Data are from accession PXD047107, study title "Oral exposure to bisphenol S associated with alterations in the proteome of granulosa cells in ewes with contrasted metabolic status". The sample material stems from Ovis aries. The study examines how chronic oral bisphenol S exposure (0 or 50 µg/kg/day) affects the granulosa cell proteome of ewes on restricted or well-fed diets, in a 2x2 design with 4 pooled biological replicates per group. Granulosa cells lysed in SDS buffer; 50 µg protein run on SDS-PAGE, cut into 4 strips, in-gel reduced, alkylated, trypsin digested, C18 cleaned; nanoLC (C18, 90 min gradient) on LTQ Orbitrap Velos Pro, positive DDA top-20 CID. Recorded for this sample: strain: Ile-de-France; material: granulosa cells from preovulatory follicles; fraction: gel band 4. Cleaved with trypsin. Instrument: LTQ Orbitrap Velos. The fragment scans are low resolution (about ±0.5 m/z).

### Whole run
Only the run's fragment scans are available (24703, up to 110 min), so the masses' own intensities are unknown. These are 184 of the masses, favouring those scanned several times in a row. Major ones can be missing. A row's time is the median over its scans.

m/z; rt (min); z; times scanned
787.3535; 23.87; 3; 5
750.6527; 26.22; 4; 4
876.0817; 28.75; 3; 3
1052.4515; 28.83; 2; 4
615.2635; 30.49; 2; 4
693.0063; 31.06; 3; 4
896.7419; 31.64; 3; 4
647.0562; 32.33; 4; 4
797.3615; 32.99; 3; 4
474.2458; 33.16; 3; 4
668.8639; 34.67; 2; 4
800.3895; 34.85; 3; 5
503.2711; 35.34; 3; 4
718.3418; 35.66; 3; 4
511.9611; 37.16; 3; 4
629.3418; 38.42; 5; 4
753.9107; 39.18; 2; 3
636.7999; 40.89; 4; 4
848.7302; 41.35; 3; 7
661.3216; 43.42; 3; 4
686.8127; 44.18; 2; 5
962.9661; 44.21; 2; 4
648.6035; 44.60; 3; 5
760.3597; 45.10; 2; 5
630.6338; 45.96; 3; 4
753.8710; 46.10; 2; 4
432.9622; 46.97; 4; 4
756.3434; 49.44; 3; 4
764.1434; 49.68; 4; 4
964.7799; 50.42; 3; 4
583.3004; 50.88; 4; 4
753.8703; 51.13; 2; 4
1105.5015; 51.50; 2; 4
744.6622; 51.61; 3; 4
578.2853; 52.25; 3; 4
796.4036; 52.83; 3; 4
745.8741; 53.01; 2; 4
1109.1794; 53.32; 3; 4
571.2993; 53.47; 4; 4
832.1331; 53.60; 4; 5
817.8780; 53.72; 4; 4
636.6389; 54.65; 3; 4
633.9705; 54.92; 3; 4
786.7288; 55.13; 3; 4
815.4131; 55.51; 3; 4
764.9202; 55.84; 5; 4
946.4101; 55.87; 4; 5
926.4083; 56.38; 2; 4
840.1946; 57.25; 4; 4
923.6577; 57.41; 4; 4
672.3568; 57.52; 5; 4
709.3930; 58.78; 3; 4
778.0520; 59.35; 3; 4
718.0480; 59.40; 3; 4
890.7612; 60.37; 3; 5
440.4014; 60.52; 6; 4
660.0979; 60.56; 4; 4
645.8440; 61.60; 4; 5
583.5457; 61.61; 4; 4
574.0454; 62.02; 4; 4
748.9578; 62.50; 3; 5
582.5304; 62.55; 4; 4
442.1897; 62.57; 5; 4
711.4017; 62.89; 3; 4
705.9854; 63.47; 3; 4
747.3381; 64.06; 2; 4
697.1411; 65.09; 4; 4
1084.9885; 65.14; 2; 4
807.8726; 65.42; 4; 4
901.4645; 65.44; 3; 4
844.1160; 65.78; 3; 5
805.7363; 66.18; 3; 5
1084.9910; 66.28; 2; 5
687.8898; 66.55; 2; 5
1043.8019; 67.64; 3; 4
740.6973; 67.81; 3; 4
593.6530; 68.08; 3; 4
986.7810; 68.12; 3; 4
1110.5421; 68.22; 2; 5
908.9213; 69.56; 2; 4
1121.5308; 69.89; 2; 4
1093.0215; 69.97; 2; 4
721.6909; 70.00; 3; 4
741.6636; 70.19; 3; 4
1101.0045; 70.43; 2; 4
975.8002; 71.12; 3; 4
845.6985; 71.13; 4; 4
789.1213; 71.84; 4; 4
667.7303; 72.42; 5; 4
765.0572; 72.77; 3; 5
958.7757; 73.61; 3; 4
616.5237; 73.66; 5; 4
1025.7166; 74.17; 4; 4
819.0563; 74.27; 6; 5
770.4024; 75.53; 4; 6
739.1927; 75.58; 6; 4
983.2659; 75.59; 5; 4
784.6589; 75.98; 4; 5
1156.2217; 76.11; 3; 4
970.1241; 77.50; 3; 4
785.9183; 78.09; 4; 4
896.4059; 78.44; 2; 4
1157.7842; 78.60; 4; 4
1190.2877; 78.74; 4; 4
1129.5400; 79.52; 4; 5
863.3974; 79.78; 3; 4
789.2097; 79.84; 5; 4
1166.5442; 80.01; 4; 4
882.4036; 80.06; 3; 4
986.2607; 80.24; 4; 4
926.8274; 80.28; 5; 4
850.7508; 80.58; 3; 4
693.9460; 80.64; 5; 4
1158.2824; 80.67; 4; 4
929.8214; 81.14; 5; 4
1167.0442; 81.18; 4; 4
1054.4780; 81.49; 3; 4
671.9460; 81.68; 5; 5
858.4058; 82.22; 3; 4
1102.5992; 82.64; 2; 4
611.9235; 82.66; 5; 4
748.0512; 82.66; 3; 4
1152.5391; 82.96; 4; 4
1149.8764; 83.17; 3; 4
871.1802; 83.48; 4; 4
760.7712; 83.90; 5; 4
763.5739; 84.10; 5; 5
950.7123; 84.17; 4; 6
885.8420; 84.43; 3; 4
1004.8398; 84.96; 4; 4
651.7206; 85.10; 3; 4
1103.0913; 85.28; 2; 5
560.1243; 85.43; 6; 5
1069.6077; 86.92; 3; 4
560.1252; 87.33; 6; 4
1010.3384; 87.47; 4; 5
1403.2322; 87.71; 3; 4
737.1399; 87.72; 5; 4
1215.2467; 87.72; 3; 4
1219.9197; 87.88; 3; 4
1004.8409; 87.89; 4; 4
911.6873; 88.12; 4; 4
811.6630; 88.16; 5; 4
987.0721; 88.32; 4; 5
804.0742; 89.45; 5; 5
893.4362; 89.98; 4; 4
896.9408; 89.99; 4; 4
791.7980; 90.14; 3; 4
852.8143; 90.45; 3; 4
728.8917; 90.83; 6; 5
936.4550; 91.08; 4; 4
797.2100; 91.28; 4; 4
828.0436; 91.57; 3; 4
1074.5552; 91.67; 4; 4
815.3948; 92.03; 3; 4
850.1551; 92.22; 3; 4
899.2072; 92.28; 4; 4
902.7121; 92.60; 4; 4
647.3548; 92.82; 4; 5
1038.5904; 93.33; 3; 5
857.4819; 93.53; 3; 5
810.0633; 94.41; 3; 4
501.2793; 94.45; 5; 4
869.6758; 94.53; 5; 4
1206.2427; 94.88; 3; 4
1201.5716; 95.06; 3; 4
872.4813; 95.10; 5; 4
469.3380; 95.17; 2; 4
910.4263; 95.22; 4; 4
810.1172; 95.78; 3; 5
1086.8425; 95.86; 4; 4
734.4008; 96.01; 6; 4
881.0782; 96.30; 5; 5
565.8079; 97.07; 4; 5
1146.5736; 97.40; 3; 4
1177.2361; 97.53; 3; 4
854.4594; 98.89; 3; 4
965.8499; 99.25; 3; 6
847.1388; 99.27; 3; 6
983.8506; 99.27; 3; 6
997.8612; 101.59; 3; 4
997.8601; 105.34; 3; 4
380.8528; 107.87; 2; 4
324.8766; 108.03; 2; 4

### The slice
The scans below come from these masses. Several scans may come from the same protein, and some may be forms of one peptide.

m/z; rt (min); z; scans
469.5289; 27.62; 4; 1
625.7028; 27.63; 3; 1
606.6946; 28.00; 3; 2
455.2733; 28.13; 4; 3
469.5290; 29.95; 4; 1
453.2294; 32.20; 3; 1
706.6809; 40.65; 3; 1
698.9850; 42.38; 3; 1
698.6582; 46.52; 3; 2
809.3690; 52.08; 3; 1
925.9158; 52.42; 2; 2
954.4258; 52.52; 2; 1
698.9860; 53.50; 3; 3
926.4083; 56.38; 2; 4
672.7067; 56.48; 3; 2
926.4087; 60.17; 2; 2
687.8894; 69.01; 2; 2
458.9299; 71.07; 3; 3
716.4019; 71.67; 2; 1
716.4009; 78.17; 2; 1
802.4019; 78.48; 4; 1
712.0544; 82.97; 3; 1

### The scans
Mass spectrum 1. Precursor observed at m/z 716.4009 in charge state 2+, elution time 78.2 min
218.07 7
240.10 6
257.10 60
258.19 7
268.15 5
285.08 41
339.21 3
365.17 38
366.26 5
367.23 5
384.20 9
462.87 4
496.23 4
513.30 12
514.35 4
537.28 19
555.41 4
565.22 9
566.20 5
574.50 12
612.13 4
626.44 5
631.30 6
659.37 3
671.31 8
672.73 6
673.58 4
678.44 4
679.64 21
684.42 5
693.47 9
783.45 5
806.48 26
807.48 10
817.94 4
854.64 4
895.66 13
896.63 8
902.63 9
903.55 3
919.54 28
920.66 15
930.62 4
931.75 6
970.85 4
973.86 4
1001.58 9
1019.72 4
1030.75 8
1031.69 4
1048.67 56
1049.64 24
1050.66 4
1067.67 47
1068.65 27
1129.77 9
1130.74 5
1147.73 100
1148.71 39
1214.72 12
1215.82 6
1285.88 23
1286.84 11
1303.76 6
Interpreted peaks:
218.07  y2 +AK
365.17  y3 +F
537.28  y5 +GD
693.47  y6 +R
806.48  y7 +L
919.54  y8 +I
1048.67  y9 +E
1147.73  y10 +V
574.50  y10 2+
285.08  b2 +[+57.0215]-NI
384.20  b3 +V
513.30  b4 +E
626.44  b5 +I
895.66  b7 +LR
1067.67  b9 +GD
1214.72  b10 +F
1285.88  b11 +A
902.63  y8-NH3
1030.75  y9-H2O
1129.77  y10-H2O
268.15  b2-NH3
496.23  b4-NH3
257.10  a2
514.35  b4 isotope
807.48  y7 isotope
896.63  b7 isotope
903.55  y8-NH3 isotope
920.66  y8 isotope
1068.65  b9 isotope
1148.71  y10 isotope
1215.82  b10 isotope
1286.84  b11 isotope
Leading candidate: [+57.0215]-NIVEILRGDFAK - 0.45
Source protein: Fibrinogen alpha chain (FGA, A0AC11E6W8), if the peptide is right

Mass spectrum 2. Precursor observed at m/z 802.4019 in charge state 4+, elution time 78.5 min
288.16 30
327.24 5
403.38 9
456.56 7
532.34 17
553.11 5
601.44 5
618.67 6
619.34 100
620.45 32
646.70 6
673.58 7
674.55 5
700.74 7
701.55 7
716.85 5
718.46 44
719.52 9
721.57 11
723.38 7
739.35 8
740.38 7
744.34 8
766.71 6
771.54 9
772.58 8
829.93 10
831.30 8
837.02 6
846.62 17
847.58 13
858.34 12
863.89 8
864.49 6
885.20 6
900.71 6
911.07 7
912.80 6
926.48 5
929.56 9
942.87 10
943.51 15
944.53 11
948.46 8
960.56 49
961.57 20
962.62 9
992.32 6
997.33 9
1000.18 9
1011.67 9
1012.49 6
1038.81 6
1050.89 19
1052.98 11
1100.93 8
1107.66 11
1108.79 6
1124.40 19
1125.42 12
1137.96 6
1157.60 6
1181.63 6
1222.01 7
Interpreted peaks:
288.16  y2 +LR
403.38  y3 +D
532.34  y4 +E
619.34  y5 +S
718.46  y6 +V
846.62  y7 +Q
960.56  y8 +N
1107.66  y9 +F
327.24  b3 +NIV
1157.60  b10
942.87  b17 2+
1000.18  b18 2+ +N
1050.89  b19 2+ +T
1124.40  b20 2+ +F
863.89  b23 3+ +NQV
1011.67  b27 3+
601.44  y5-H2O
771.54  b14 2+ or y20 3+
620.45  y5 isotope
719.52  y6 isotope
961.57  y8 isotope
1108.79  y9 isotope
Leading candidate: NIVEILRGDFAKANNNDNTFNQVSEDLR - 0.99
Source protein: Fibrinogen alpha chain (FGA, A0AC11E6W8)

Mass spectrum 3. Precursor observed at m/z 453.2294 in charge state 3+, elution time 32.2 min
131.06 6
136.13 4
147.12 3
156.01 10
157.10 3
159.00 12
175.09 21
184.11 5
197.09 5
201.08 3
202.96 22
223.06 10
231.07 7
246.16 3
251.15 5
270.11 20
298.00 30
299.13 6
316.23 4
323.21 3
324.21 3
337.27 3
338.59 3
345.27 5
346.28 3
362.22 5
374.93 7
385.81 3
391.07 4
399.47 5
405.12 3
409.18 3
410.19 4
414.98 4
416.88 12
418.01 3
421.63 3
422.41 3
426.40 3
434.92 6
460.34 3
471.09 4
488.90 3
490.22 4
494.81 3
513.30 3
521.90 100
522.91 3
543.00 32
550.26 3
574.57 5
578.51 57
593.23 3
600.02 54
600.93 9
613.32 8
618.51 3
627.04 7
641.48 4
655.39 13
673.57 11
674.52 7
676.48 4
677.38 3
Interpreted peaks:
147.12  y1 +K
362.22  y3 +TN
521.90  y8 2+
578.51  y9 2+ +L
202.96  b2 +DS
316.23  b3 +L
298.00  b3-H2O
175.09  a2
136.13  immonium Y
Leading candidate: DSLFNYQKTNK - 0.99
Source protein: Fibrinogen alpha chain (FGA, A0AC11E6W8)

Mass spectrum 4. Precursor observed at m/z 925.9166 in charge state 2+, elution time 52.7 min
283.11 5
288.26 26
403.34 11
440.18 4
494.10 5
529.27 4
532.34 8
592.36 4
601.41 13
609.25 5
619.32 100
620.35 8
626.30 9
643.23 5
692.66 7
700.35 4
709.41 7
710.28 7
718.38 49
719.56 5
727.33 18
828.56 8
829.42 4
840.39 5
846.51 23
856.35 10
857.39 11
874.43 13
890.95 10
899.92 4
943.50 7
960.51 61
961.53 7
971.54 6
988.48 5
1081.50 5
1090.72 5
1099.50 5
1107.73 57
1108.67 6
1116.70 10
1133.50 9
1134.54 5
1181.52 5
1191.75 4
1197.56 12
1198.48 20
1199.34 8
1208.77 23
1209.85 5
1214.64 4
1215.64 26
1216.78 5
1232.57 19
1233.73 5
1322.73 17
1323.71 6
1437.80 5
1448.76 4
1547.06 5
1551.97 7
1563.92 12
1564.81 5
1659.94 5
Against scan 2, this peptide measures about 1355.76 Da lighter. Shared peaks include scan 2's y2, y3, y4, y5, y6, y7, y8 and y9.
Interpreted peaks:
288.26  y2 +LR
403.34  y3 +D
532.34  y4 +E
619.32  y5 +S
718.38  y6 +V
846.51  y7 +Q
960.51  y8 +N
1107.73  y9 +F
1208.77  y10 +T
1322.73  y11 +N
1437.80  y12 +D
529.27  b5
643.23  b6 +N
1133.50  b10
1232.57  b11 +V
1448.76  b13 +SE
601.41  y5-H2O
700.35  y6-H2O
828.56  y7-H2O
943.50  y8-NH3
283.11  b3-NH3
626.30  b6-NH3
727.33  b7-NH3
874.43  b8-NH3
988.48  b9-NH3
1214.64  b11-H2O
1215.64  b11-NH3
620.35  y5 isotope
961.53  y8 isotope
1108.67  y9 isotope
1134.54  b10 isotope
1209.85  y10 isotope
1216.78  b11-NH3 isotope
1233.73  b11 isotope
1323.71  y11 isotope
Leading candidate: ANNNDNTFNQVSEDLR - 0.99
Source protein: Fibrinogen alpha chain (FGA, A0AC11E6W8)

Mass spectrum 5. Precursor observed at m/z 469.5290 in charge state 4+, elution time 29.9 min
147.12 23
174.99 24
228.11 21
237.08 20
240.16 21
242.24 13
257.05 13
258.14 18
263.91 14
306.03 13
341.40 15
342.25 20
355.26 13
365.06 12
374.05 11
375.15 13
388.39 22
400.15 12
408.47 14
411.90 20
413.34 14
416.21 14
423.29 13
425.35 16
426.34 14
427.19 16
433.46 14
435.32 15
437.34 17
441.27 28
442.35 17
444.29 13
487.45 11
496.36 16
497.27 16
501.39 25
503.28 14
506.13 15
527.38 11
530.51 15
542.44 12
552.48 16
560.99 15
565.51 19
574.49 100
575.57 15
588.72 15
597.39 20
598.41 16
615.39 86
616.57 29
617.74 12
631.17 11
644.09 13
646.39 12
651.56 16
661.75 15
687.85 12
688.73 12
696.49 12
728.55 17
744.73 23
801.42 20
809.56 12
Interpreted peaks:
147.12  y1 +K
388.39  y3 +LQ
501.39  y4 +L
615.39  y5 +N
728.55  y6 +I
342.25  b2 +[+57.0215]-RK
441.27  b3 +V
574.49  b9 2+
631.17  b10 2+ +I
687.85  b11 2+ +N
744.73  b12 2+ +L
258.14  y2-NH3
423.29  b3-H2O
413.34  a3
616.57  y5 isotope
Leading candidate: [+57.0215]-RKVIEQAQHINLLQK - 0.50 or RK[+57.0215]VIEQAQHINLLQK - 0.20
The site of the modification is ambiguous.
Source protein: Fibrinogen alpha chain (FGA, A0AC11E6W8), if the peptide is right

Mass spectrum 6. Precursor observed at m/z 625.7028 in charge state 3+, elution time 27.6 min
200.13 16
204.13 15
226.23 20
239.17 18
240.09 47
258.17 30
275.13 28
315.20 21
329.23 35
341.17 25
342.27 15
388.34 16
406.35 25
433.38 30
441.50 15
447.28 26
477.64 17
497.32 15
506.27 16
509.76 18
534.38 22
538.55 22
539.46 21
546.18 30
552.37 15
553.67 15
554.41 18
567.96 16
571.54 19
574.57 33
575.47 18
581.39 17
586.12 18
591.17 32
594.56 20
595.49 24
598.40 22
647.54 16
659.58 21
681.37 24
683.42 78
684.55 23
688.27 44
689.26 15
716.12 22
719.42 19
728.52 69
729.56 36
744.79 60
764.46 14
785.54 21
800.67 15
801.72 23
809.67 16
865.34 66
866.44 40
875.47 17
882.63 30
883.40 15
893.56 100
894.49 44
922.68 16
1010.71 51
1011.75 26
Interpreted peaks:
275.13  y2 +QK
388.34  y3 +L
728.52  y6 +INL
554.41  b4
683.42  b5 +E
406.35  b6 2+ +Q
882.63  b7 +A
1010.71  b8 +Q
574.57  b9 2+ +H
688.27  b11 2+ +IN
744.79  b12 2+ +L
258.17  y2-NH3
598.40  y5-NH3
865.34  b14 2+ or y7
684.55  b5 isotope
729.56  y6 isotope
1011.75  b8 isotope
Leading candidate: [+57.0215]-RKVIEQAQHINLLQK - 0.35 or RK[+57.0215]VIEQAQHINLLQK - 0.25 or RKVIE[+57.0215]QAQHINLLQK - 0.05
The site of the modification is ambiguous.
Source protein: Fibrinogen alpha chain (FGA, A0AC11E6W8), if the peptide is right

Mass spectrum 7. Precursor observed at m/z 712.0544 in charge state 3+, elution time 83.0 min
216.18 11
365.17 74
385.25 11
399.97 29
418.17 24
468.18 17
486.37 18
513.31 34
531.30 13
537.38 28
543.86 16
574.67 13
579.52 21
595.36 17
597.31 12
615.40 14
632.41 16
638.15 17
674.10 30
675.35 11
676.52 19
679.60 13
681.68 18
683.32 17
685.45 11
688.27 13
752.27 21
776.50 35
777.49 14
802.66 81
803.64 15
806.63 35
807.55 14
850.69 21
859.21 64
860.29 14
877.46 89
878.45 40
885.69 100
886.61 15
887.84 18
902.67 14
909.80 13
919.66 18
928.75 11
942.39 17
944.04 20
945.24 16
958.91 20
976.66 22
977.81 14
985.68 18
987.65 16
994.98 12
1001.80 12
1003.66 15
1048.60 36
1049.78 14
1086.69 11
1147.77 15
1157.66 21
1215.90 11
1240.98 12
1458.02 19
Interpreted peaks:
365.17  y3 +FAK
537.38  y5 +GD
806.63  y7 +LR
919.66  y8 +I
1048.60  y9 +E
1147.77  y10 +V
574.67  y10 2+
688.27  y12 2+ +NI
752.27  y13 2+ +K
802.66  y14 2+ +T
859.21  y15 2+ +L
909.80  y16 2+ +T
674.10  y18 3+ +SN
418.17  b4
531.30  b5 +L
632.41  b6 +T
987.65  b9 +KNI
1086.69  b10 +V
543.86  b10 2+
885.69  b16 2+
994.98  b18 2+ +FA
675.35  y6-H2O
513.31  b5-H2O
615.40  b6-NH3
985.68  b18-H2O 2+
807.55  y7 isotope
1049.78  y9 isotope
Leading candidate: DSNTLTKNIVEILRGDFAK - 0.99
Source protein: Fibrinogen alpha chain (FGA, A0AC11E6W8)

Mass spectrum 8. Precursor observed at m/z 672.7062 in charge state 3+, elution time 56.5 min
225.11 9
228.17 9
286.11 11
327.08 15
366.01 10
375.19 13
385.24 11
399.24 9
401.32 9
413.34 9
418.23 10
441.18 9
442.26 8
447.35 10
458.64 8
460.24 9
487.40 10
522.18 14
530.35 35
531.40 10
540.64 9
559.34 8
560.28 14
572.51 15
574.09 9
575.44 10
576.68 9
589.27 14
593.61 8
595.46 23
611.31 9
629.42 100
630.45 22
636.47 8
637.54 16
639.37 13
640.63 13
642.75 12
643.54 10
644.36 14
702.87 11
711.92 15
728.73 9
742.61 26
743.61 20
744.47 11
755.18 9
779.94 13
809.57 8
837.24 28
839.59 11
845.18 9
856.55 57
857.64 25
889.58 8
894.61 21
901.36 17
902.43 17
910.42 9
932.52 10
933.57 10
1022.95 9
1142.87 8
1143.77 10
Interpreted peaks:
401.32  y3 +ILR
530.35  y4 +E
629.42  y5 +V
742.61  y6 +I
856.55  y7 +N
1142.87  y9 +TK[+57.0215]
837.24  y14 2+
901.36  y15 2+ +K
441.18  b4-H2O
531.40  y4 isotope
630.45  y5 isotope
857.64  y7 isotope
Leading candidate: TNKDSNTLTK[+57.0215]NIVEILR - 0.70
Source protein: Fibrinogen alpha chain (FGA, A0AC11E6W8), if the peptide is right

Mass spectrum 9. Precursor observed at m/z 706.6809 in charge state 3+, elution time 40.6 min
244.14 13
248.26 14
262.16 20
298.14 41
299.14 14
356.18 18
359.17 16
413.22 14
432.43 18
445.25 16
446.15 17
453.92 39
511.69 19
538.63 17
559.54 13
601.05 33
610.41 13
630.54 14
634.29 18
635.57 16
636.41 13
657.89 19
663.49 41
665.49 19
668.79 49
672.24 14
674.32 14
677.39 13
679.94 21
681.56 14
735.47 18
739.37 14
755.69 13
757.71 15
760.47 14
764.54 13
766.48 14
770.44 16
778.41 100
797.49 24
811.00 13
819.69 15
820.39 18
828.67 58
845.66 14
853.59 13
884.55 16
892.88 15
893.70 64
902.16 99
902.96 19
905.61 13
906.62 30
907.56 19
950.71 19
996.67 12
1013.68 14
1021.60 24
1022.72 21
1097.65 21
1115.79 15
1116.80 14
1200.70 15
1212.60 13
Interpreted peaks:
248.26  y2 +TK
663.49  y6
778.41  y7 +D
906.62  y8 +K
453.92  y8 2+
1021.60  y9 +N[+0.9840]
511.69  y9 2+
828.67  y14 2+
902.16  y15 2+ +F
668.79  y17 3+ +SL
996.67  b8
1097.65  b9 +T
1212.60  b10 +N[+0.9840]
760.47  y7-H2O
907.56  y8 isotope
Leading candidate: DSLFNYQKTN[+0.9840]KDSNTLTK - 0.55 or DSLFN[+0.9840]YQKTNKDSNTLTK - 0.20
The site of the modification is ambiguous.
Source protein: Fibrinogen alpha chain (FGA, A0AC11E6W8), if the peptide is right

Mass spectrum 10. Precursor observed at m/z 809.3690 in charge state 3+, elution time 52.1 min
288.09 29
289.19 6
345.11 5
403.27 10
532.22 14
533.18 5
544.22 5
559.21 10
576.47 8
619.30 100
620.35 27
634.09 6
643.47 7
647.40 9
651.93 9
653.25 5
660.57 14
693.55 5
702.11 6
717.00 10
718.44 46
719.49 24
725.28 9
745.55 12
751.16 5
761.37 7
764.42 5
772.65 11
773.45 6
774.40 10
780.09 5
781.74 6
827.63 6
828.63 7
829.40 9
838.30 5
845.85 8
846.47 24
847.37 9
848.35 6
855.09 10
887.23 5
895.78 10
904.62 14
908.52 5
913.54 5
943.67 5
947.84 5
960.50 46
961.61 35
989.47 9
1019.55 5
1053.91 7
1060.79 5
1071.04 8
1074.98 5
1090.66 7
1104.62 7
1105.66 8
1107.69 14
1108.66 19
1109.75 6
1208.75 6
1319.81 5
Interpreted peaks:
288.09  y2 +LR
403.27  y3 +D
532.22  y4 +E
619.30  y5 +S
718.44  y6 +V
846.47  y7 +Q
960.50  y8 +N
1107.69  y9 +F
1208.75  y10 +T
647.40  b6
761.37  b7 +N
989.47  b9 +NN
1104.62  b10 +D
660.57  b12 2+ +NT
855.09  b15 2+ +FNQ
904.62  b16 2+ +V
829.40  y7-NH3
559.21  b5-NH3
845.85  b15-H2O 2+
533.18  y4 isotope
620.35  y5 isotope
847.37  y7 isotope
961.61  y8 isotope
Leading candidate: GDFAK[+57.0215]ANNNDNTFNQVSEDLR - 0.50 or [+57.0215]-GDFAKANNNDNTFNQVSEDLR - 0.20
The site of the modification is ambiguous.
Source protein: Fibrinogen alpha chain (FGA, A0AC11E6W8), if the peptide is right

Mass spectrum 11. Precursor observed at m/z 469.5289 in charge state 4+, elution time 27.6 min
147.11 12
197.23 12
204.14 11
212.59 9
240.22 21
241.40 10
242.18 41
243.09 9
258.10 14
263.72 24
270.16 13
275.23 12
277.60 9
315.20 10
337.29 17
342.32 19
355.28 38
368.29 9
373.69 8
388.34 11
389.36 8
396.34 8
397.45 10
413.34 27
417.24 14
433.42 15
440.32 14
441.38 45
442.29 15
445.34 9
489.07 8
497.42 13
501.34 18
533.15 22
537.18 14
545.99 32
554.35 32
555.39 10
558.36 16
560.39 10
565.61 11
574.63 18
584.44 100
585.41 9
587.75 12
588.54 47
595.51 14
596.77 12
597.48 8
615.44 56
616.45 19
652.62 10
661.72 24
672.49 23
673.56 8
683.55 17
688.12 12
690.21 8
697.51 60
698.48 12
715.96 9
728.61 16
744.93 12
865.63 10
Interpreted peaks:
147.11  y1 +K
275.23  y2 +Q
388.34  y3 +L
501.34  y4 +L
615.44  y5 +N
728.61  y6 +I
865.63  y7 +H
533.15  y9 2+ +AQ
661.72  y11 2+ +EQ
342.32  b2 +[+57.0215]-RK
441.38  b3 +V
554.35  b4 +I
683.55  b5 +E
574.63  b9 2+
688.12  b11 2+ +IN
413.34  a3
442.29  b3 isotope
555.39  b4 isotope
616.45  y5 isotope
Leading candidate: [+57.0215]-RKVIEQAQHINLLQK - 0.45 or RK[+57.0215]VIEQAQHINLLQK - 0.20
The site of the modification is ambiguous.
Source protein: Fibrinogen alpha chain (FGA, A0AC11E6W8), if the peptide is right

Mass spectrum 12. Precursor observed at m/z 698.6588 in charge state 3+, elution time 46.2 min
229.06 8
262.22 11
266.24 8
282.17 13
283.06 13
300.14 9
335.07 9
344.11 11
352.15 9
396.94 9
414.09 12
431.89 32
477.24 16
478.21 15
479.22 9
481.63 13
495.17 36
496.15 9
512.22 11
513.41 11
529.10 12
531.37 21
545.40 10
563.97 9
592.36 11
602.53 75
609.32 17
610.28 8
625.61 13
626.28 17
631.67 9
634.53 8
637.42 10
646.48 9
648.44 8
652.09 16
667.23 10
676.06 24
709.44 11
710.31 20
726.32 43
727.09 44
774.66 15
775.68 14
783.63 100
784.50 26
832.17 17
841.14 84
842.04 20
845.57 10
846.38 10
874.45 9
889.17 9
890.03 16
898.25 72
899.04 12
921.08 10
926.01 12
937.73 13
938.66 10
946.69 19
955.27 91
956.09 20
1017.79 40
Compared with scan 4, the neutral mass is about 243.14 Da heavier. The peaks in common include scan 4's b5. Shifted by that mass: scan 4's y2 to 531.37 (y4 here), y3 to 646.48 (y5 here).
Interpreted peaks:
262.22  y2 +SR
531.37  y4 +LR
646.48  y5 +D
431.89  y7 2+ +SE
545.40  y9 2+ +QV
602.53  y10 2+ +N
676.06  y11 2+ +F
783.63  y13 2+ +NT
841.14  y14 2+ +D
898.25  y15 2+ +N
955.27  y16 2+ +N
300.14  b3 +ANN
414.09  b4 +N
529.10  b5 +D
282.17  b3-H2O
283.06  b3-NH3
512.22  b5-NH3
726.32  y12 2+ or b7-H2O
Leading candidate: ANNNDNTFNQVSEDLRSR - 0.99
Source protein: Fibrinogen alpha chain (FGA, A0AC11E6W8)

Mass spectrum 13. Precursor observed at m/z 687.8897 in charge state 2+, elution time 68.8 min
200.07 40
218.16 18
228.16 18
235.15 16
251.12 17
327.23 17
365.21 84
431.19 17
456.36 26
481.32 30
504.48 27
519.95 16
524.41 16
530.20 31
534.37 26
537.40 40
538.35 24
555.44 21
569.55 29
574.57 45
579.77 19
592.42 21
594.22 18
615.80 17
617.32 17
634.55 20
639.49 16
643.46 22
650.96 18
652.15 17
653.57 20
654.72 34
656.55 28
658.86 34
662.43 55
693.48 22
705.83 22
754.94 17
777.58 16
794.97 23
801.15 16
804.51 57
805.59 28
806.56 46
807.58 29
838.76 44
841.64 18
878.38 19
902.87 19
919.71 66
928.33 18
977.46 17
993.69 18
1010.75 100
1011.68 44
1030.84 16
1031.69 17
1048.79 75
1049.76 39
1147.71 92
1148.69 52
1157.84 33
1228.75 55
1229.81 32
Against scan 7, the neutral mass is about 759.38 Da lighter. Shared peaks include that scan's y3, y5, y7, y8, y9, y10 and y10 2+. Shifted by that mass: that scan's b9 to 228.16 (b2 here), b10 to 327.23 (b3 here).
Interpreted peaks:
218.16  y2 +AK
365.21  y3 +F
537.40  y5 +GD
693.48  y6 +R
806.56  y7 +L
919.71  y8 +I
1048.79  y9 +E
1147.71  y10 +V
574.57  y10 2+
228.16  b2 +NI
327.23  b3 +V
456.36  b4 +E
569.55  b5 +I
838.76  b7 +LR
1010.75  b9 +GD
1157.84  b10 +F
1228.75  b11 +A
1031.69  y9-NH3
993.69  b9-NH3
807.58  y7 isotope
1011.68  b9 isotope
1049.76  y9 isotope
1148.69  y10 isotope
1229.81  b11 isotope
Leading candidate: NIVEILRGDFAK - 0.99
Source protein: Fibrinogen alpha chain (FGA, A0AC11E6W8)

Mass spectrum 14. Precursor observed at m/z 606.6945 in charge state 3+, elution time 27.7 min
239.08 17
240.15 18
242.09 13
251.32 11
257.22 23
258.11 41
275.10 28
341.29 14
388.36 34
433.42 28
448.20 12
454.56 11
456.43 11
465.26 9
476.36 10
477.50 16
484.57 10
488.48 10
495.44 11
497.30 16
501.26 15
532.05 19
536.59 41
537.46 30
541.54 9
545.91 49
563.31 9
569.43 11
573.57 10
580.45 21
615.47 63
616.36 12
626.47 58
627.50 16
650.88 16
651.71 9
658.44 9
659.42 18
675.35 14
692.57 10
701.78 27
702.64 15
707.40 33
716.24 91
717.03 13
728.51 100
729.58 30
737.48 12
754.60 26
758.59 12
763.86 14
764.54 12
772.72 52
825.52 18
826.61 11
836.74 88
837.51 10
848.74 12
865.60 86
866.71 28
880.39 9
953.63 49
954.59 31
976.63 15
Interpreted peaks:
275.10  y2 +QK
388.36  y3 +L
251.32  y4 2+ +L
615.47  y5 +N
728.51  y6 +I
865.60  y7 +H
433.42  y7 2+
626.47  b5
754.60  b6 +Q
825.52  b7 +A
953.63  b8 +Q
477.50  b8 2+
545.91  b9 2+ +H
659.42  b11 2+ +IN
716.24  b12 2+ +L
772.72  b13 2+ +L
836.74  b14 2+ +Q
976.63  y8-NH3
737.48  b6-NH3
257.22  y2-H2O or a2
497.30  y8 2+ or b4
616.36  y5 isotope
627.50  b5 isotope
729.58  y6 isotope
826.61  b7 isotope
866.71  y7 isotope
954.59  b8 isotope
Leading candidate: RKVIEQAQHINLLQK - 0.99
Source protein: Fibrinogen alpha chain (FGA, A0AC11E6W8)

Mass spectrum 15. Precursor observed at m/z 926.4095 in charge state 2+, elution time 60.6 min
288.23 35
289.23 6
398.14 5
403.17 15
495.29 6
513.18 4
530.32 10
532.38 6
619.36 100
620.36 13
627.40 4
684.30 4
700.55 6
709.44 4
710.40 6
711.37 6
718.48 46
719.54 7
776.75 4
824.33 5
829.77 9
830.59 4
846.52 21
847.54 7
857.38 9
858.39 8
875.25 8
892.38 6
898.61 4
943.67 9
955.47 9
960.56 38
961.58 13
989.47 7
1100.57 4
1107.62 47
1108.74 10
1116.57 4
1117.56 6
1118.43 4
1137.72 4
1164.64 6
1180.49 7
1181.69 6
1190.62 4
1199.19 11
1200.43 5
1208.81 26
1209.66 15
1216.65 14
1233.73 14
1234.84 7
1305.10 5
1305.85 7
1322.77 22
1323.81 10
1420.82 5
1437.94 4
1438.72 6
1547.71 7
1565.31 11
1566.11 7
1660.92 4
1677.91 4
Compared with scan 4, the neutral mass is about 0.99 Da heavier. The peaks in common include scan 4's y4, y5, y6, y7, y8, y9, y10 and y11.
Interpreted peaks:
288.23  y2 +LR
403.17  y3 +D
532.38  y4 +E
619.36  y5 +S
718.48  y6 +V
846.52  y7 +Q
960.56  y8 +N
1107.62  y9 +F
1208.81  y10 +T
1322.77  y11 +N
530.32  b5
892.38  b8 +NTF
1233.73  b11 +NQV
1677.91  b15
700.55  y6-H2O
943.67  y8-NH3
1190.62  y10-H2O
1420.82  y12-NH3
398.14  b4-NH3
513.18  b5-NH3
627.40  b6-NH3
875.25  b8-NH3
989.47  b9-NH3
1116.57  b10-H2O
1117.56  b10-NH3
1216.65  b11-NH3
1547.71  b14-NH3
1660.92  b15-NH3
620.36  y5 isotope
847.54  y7 isotope
961.58  y8 isotope
1108.74  y9 isotope
1118.43  b10-NH3 isotope
1209.66  y10 isotope
1234.84  b11 isotope
1323.81  y11 isotope
Leading candidate: AN[+0.9840]NNDNTFNQVSEDLR - 0.60 or ANN[+0.9840]NDNTFNQVSEDLR - 0.20 or ANNN[+0.9840]DNTFNQVSEDLR - 0.15
The site of the modification is ambiguous.
Source protein: Fibrinogen alpha chain (FGA, A0AC11E6W8)

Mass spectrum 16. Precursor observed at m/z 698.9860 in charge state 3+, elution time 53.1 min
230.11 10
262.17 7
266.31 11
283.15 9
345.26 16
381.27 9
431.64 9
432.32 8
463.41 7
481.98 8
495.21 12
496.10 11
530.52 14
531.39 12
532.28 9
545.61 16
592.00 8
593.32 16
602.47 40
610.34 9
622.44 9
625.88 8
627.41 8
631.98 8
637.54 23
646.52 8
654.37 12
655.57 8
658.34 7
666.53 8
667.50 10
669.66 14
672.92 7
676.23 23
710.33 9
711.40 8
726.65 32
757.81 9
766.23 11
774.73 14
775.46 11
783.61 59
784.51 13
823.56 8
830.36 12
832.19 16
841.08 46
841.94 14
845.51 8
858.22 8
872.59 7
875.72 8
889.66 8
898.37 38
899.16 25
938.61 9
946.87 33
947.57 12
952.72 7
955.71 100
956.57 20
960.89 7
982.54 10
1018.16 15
Interpreted peaks:
262.17  y2 +SR
646.52  y5 +DLR
775.46  y6 +E
545.61  y9 2+ +QVS
602.47  y10 2+ +N
676.23  y11 2+ +F
726.65  y12 2+ +T
783.61  y13 2+ +N
841.08  y14 2+ +D
898.37  y15 2+ +N[+0.9840]
955.71  y16 2+ +N
637.54  y16 3+
960.89  b17 2+
845.51  y7-NH3
283.15  b3-NH3
830.36  b15-H2O 2+
Leading candidate: ANNN[+0.9840]DNTFNQVSEDLRSR - 0.35 or ANNNDNTFN[+0.9840]QVSEDLRSR - 0.25 or ANNNDN[+0.9840]TFNQVSEDLRSR - 0.20 or ANNNDNTFNQ[+0.9840]VSEDLRSR - 0.05
The site of the modification is ambiguous.
Source protein: Fibrinogen alpha chain (FGA, A0AC11E6W8)

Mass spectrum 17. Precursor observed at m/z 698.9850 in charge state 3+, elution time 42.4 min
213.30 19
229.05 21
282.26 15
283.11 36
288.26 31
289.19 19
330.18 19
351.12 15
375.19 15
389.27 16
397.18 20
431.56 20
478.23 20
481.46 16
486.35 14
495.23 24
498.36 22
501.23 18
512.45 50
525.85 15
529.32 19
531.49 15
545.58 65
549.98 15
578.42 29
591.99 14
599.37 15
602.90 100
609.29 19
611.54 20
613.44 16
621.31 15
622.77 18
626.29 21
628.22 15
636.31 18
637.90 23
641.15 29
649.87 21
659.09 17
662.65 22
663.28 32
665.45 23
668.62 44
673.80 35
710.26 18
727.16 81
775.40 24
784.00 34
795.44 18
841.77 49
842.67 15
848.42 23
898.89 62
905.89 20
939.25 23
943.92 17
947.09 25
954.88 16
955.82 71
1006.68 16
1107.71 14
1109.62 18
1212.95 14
Against scan 12, this peptide measures about 0.98 Da heavier. Recurring here: that scan's b5, y4, y9 2+, y10 2+ and y13 2+.
Interpreted peaks:
531.49  y4
775.40  y6 +ED
481.46  y8 2+ +VS
545.58  y9 2+ +Q
602.90  y10 2+ +N[+0.9840]
727.16  y12 2+ +TF
784.00  y13 2+ +N
841.77  y14 2+ +D
898.89  y15 2+ +N
955.82  y16 2+ +N
529.32  b5
283.11  b3-NH3
397.18  b4-NH3
626.29  b6-NH3
501.23  a5
Leading candidate: ANNNDNTFN[+0.9840]QVSEDLRSR - 0.80 or ANNNDNTFNQ[+0.9840]VSEDLRSR - 0.15
The site of the modification is ambiguous.
Source protein: Fibrinogen alpha chain (FGA, A0AC11E6W8)

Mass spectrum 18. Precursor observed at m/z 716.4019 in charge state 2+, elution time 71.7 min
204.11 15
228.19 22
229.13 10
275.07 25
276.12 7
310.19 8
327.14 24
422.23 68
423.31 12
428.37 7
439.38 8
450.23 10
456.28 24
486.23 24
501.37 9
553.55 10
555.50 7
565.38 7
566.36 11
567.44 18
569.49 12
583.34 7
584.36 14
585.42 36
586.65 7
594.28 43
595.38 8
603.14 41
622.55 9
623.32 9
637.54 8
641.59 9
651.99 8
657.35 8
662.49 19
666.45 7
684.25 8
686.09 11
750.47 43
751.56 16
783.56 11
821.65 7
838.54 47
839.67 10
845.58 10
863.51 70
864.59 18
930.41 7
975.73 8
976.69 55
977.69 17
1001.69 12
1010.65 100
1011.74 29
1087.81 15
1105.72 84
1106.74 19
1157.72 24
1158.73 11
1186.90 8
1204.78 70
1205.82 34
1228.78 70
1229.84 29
Interpreted peaks: no assignments
Leading candidate: unknown

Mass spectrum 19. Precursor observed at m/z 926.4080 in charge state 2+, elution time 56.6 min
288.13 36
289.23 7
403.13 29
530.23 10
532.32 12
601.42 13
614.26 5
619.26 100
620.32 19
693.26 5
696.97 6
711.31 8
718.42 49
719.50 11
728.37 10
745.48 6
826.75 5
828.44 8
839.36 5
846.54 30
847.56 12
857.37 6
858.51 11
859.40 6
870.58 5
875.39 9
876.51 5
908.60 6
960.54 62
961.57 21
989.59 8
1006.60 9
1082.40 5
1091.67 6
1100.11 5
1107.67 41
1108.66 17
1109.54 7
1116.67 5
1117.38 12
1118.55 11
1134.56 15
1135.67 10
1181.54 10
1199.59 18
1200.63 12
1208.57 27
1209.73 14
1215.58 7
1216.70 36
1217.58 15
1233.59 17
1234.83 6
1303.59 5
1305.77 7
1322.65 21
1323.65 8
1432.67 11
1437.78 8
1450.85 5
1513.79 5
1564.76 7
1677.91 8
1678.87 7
Interpreted peaks:
288.13  y2 +LR
403.13  y3 +D
532.32  y4 +E
619.26  y5 +S
718.42  y6 +V
846.54  y7 +Q
960.54  y8 +N
1107.67  y9 +F
1208.57  y10 +T
1322.65  y11 +N
1437.78  y12 +D
530.23  b5
745.48  b7 +NT
1006.60  b9 +FN
1134.56  b10 +Q
1233.59  b11 +V
1564.76  b14 +SED
1677.91  b15 +L
601.42  y5-H2O
828.44  y7-H2O
1305.77  y11-NH3
728.37  b7-NH3
875.39  b8-NH3
989.59  b9-NH3
1116.67  b10-H2O
1117.38  b10-NH3
1215.58  b11-H2O
1303.59  b12-NH3
1432.67  b13-NH3
620.32  y5 isotope
719.50  y6 isotope
847.56  y7 isotope
876.51  b8-NH3 isotope
961.57  y8 isotope
1108.66  y9 isotope
1118.55  b10-NH3 isotope
1135.67  b10 isotope
1209.73  y10 isotope
1323.65  y11 isotope
1678.87  b15 isotope
Leading candidate: AN[+0.9840]NNDNTFNQVSEDLR - 0.40 or ANN[+0.9840]NDNTFNQVSEDLR - 0.35 or ANNN[+0.9840]DNTFNQVSEDLR - 0.20
The site of the modification is ambiguous.
Source protein: Fibrinogen alpha chain (FGA, A0AC11E6W8)

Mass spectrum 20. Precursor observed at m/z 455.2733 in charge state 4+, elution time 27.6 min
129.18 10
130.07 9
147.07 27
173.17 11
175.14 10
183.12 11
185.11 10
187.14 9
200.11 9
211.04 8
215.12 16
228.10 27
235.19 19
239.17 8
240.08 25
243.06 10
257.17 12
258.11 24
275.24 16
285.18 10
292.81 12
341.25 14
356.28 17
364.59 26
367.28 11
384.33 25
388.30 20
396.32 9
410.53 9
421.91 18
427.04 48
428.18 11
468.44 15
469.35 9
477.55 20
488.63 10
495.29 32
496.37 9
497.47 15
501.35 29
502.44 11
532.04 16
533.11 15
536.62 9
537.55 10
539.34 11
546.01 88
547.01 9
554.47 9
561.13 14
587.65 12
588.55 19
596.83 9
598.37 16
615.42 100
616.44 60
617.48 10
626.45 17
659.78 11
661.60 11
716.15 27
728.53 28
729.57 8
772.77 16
The same neutral mass as scan 14, in a different charge state and at about the same time. Recurring here: scan 14's b8 2+, b9 2+, b12 2+, b13 2+, y2, y3, y5 and y6.
Interpreted peaks:
147.07  y1 +K
275.24  y2 +Q
388.30  y3 +L
501.35  y4 +L
615.42  y5 +N
728.53  y6 +I
596.83  y10 2+
661.60  y11 2+ +E
285.18  b2 +RK
384.33  b3 +V
626.45  b5 +IE
477.55  b8 2+ +QAQ
546.01  b9 2+ +H
716.15  b12 2+ +INL
772.77  b13 2+ +L
367.28  b3-NH3
356.28  a3
129.18  a1 or y1-H2O
257.17  y2-H2O or a2
497.47  y8 2+ or b4
502.44  y4 isotope
729.57  y6 isotope
Leading candidate: RKVIEQAQHINLLQK - 0.99
Source protein: Fibrinogen alpha chain (FGA, A0AC11E6W8)

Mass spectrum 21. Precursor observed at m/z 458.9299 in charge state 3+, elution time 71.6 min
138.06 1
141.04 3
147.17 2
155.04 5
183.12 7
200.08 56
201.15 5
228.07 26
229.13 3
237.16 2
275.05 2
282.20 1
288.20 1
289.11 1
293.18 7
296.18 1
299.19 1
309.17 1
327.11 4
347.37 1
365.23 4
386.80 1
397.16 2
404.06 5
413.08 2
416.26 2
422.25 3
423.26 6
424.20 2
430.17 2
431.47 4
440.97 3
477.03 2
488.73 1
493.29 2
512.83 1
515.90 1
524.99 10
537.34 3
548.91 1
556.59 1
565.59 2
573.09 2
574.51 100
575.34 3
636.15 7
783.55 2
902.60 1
Same neutral mass as scan 13, at another charge, but 3 min later. Recurring here: that scan's b2, b3, y3, y5 and y10 2+.
Interpreted peaks:
365.23  y3 +FAK
183.12  y3 2+
537.34  y5 +GD
404.06  y7 2+ +LR
524.99  y9 2+ +EI
574.51  y10 2+ +V
228.07  b2 +NI
327.11  b3 +V
200.08  a2 or y2-H2O
Leading candidate: NIVEILRGDFAK - 0.99
Source protein: Fibrinogen alpha chain (FGA, A0AC11E6W8)

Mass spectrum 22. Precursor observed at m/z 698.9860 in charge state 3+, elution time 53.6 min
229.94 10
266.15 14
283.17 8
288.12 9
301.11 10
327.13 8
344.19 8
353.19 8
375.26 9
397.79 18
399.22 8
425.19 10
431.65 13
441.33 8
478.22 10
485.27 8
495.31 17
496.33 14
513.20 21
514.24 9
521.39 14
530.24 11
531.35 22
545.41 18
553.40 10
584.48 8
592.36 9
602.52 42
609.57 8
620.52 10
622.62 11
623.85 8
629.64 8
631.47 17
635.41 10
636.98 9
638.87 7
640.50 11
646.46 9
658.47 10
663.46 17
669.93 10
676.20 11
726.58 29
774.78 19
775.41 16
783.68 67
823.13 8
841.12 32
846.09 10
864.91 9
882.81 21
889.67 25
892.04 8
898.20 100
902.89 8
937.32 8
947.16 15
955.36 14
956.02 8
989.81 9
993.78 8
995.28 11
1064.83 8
Interpreted peaks:
531.35  y4
646.46  y5 +D
775.41  y6 +E
545.41  y9 2+ +QVS
602.52  y10 2+ +N
676.20  y11 2+ +F
726.58  y12 2+ +T
783.68  y13 2+ +N
841.12  y14 2+ +D
898.20  y15 2+ +N
955.36  y16 2+ +N[+0.9840]
301.11  b3 +ANN[+0.9840]
530.24  b5 +ND
283.17  b3-H2O
513.20  b5-NH3 or y4-H2O
Leading candidate: ANN[+0.9840]NDNTFNQVSEDLRSR - 0.40 or ANNN[+0.9840]DNTFNQVSEDLRSR - 0.20 or AN[+0.9840]NNDNTFNQVSEDLRSR - 0.15 or ANNNDNTFN[+0.9840]QVSEDLRSR - 0.10
The site of the modification is ambiguous.
Source protein: Fibrinogen alpha chain (FGA, A0AC11E6W8)

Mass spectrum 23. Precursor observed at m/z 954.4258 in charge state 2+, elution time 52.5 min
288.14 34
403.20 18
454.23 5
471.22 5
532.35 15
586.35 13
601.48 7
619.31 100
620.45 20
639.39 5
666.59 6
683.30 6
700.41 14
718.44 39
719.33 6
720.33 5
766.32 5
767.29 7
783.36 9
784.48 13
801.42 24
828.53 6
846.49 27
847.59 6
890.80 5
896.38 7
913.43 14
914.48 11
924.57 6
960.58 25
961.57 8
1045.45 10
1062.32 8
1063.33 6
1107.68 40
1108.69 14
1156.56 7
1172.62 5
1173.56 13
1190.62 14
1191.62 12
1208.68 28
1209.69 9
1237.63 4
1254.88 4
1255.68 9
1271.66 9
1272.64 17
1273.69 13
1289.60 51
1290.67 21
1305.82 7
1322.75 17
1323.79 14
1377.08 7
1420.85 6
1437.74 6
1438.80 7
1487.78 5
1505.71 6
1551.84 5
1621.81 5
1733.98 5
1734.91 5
Relative to scan 4, this peptide measures about 57.02 Da heavier. The peaks in common include that scan's y5, y6, y7, y8, y9, y10, y11 and y12. Moved by the same mass: that scan's b5 to 586.35, b11 to 1289.60, b13 to 1505.71.
Interpreted peaks:
288.14  y2 +LR
403.20  y3 +D
532.35  y4 +E
619.31  y5 +S
718.44  y6 +V
846.49  y7 +Q
960.58  y8 +N
1107.68  y9 +F
1208.68  y10 +T
1322.75  y11 +N
1437.74  y12 +D
1551.84  y13 +N
471.22  b4
586.35  b5 +D
801.42  b7 +NT
1289.60  b11
1505.71  b13 +SE
1733.98  b15 +DL
601.48  y5-H2O
828.53  y7-H2O
1305.82  y11-NH3
1420.85  y12-NH3
454.23  b4-NH3
683.30  b6-NH3
783.36  b7-H2O
784.48  b7-NH3
1045.45  b9-NH3
1172.62  b10-H2O
1173.56  b10-NH3
1271.66  b11-H2O
1272.64  b11-NH3
1487.78  b13-H2O
700.41  b6 or y6-H2O
1190.62  b10 or y10-H2O
620.45  y5 isotope
719.33  y6 isotope
847.59  y7 isotope
961.57  y8 isotope
1108.69  y9 isotope
1209.69  y10 isotope
1273.69  b11-NH3 isotope
1290.67  b11 isotope
1323.79  y11 isotope
1438.80  y12 isotope
1734.91  b15 isotope
Leading candidate: [+57.0215]-ANNNDNTFNQVSEDLR - 0.85
Source protein: Fibrinogen alpha chain (FGA, A0AC11E6W8)

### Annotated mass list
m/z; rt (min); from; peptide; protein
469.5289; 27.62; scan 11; [+57.0215]-RKVIEQAQHINLLQK (only a guess); FGA, if the peptide is right
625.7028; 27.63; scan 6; [+57.0215]-RKVIEQAQHINLLQK (only a guess); FGA, if the peptide is right
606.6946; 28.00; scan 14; RKVIEQAQHINLLQK; FGA
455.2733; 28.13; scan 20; RKVIEQAQHINLLQK; FGA
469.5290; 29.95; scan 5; [+57.0215]-RKVIEQAQHINLLQK (only a guess); FGA, if the peptide is right
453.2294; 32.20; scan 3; DSLFNYQKTNK; FGA
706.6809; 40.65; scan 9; DSLFNYQKTN[+0.9840]KDSNTLTK (uncertain); FGA, if the peptide is right
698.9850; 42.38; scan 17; ANNNDNTFN[+0.9840]QVSEDLRSR (site uncertain); FGA
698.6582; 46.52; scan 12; ANNNDNTFNQVSEDLRSR; FGA
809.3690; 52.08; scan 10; GDFAK[+57.0215]ANNNDNTFNQVSEDLR (only a guess); FGA, if the peptide is right
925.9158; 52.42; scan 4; ANNNDNTFNQVSEDLR; FGA
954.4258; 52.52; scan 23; [+57.0215]-ANNNDNTFNQVSEDLR; FGA
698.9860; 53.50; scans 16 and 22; ANN[+0.9840]NDNTFNQVSEDLRSR (site uncertain); FGA
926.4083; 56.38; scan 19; AN[+0.9840]NNDNTFNQVSEDLR (site uncertain); FGA
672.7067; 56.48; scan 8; TNKDSNTLTK[+57.0215]NIVEILR (uncertain); FGA, if the peptide is right
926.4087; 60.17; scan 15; AN[+0.9840]NNDNTFNQVSEDLR (site uncertain); FGA
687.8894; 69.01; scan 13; NIVEILRGDFAK; FGA
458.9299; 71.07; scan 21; NIVEILRGDFAK; FGA
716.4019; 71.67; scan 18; unassigned; -
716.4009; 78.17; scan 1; [+57.0215]-NIVEILRGDFAK (only a guess); FGA, if the peptide is right
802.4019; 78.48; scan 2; NIVEILRGDFAKANNNDNTFNQVSEDLR; FGA
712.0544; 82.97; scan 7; DSNTLTKNIVEILRGDFAK; FGA

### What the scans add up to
- Scans 2, 3, 4, 7, 12, 13, 14, 15, 16, 17, 19, 20, 21, 22 and 23: 7 peptides of Fibrinogen alpha chain (FGA, A0AC11E6W8). These scans cover residues 119-166 and 172-186 of its 864 residues. Scans 1, 5, 6, 8, 9, 10 and 11 may belong here too.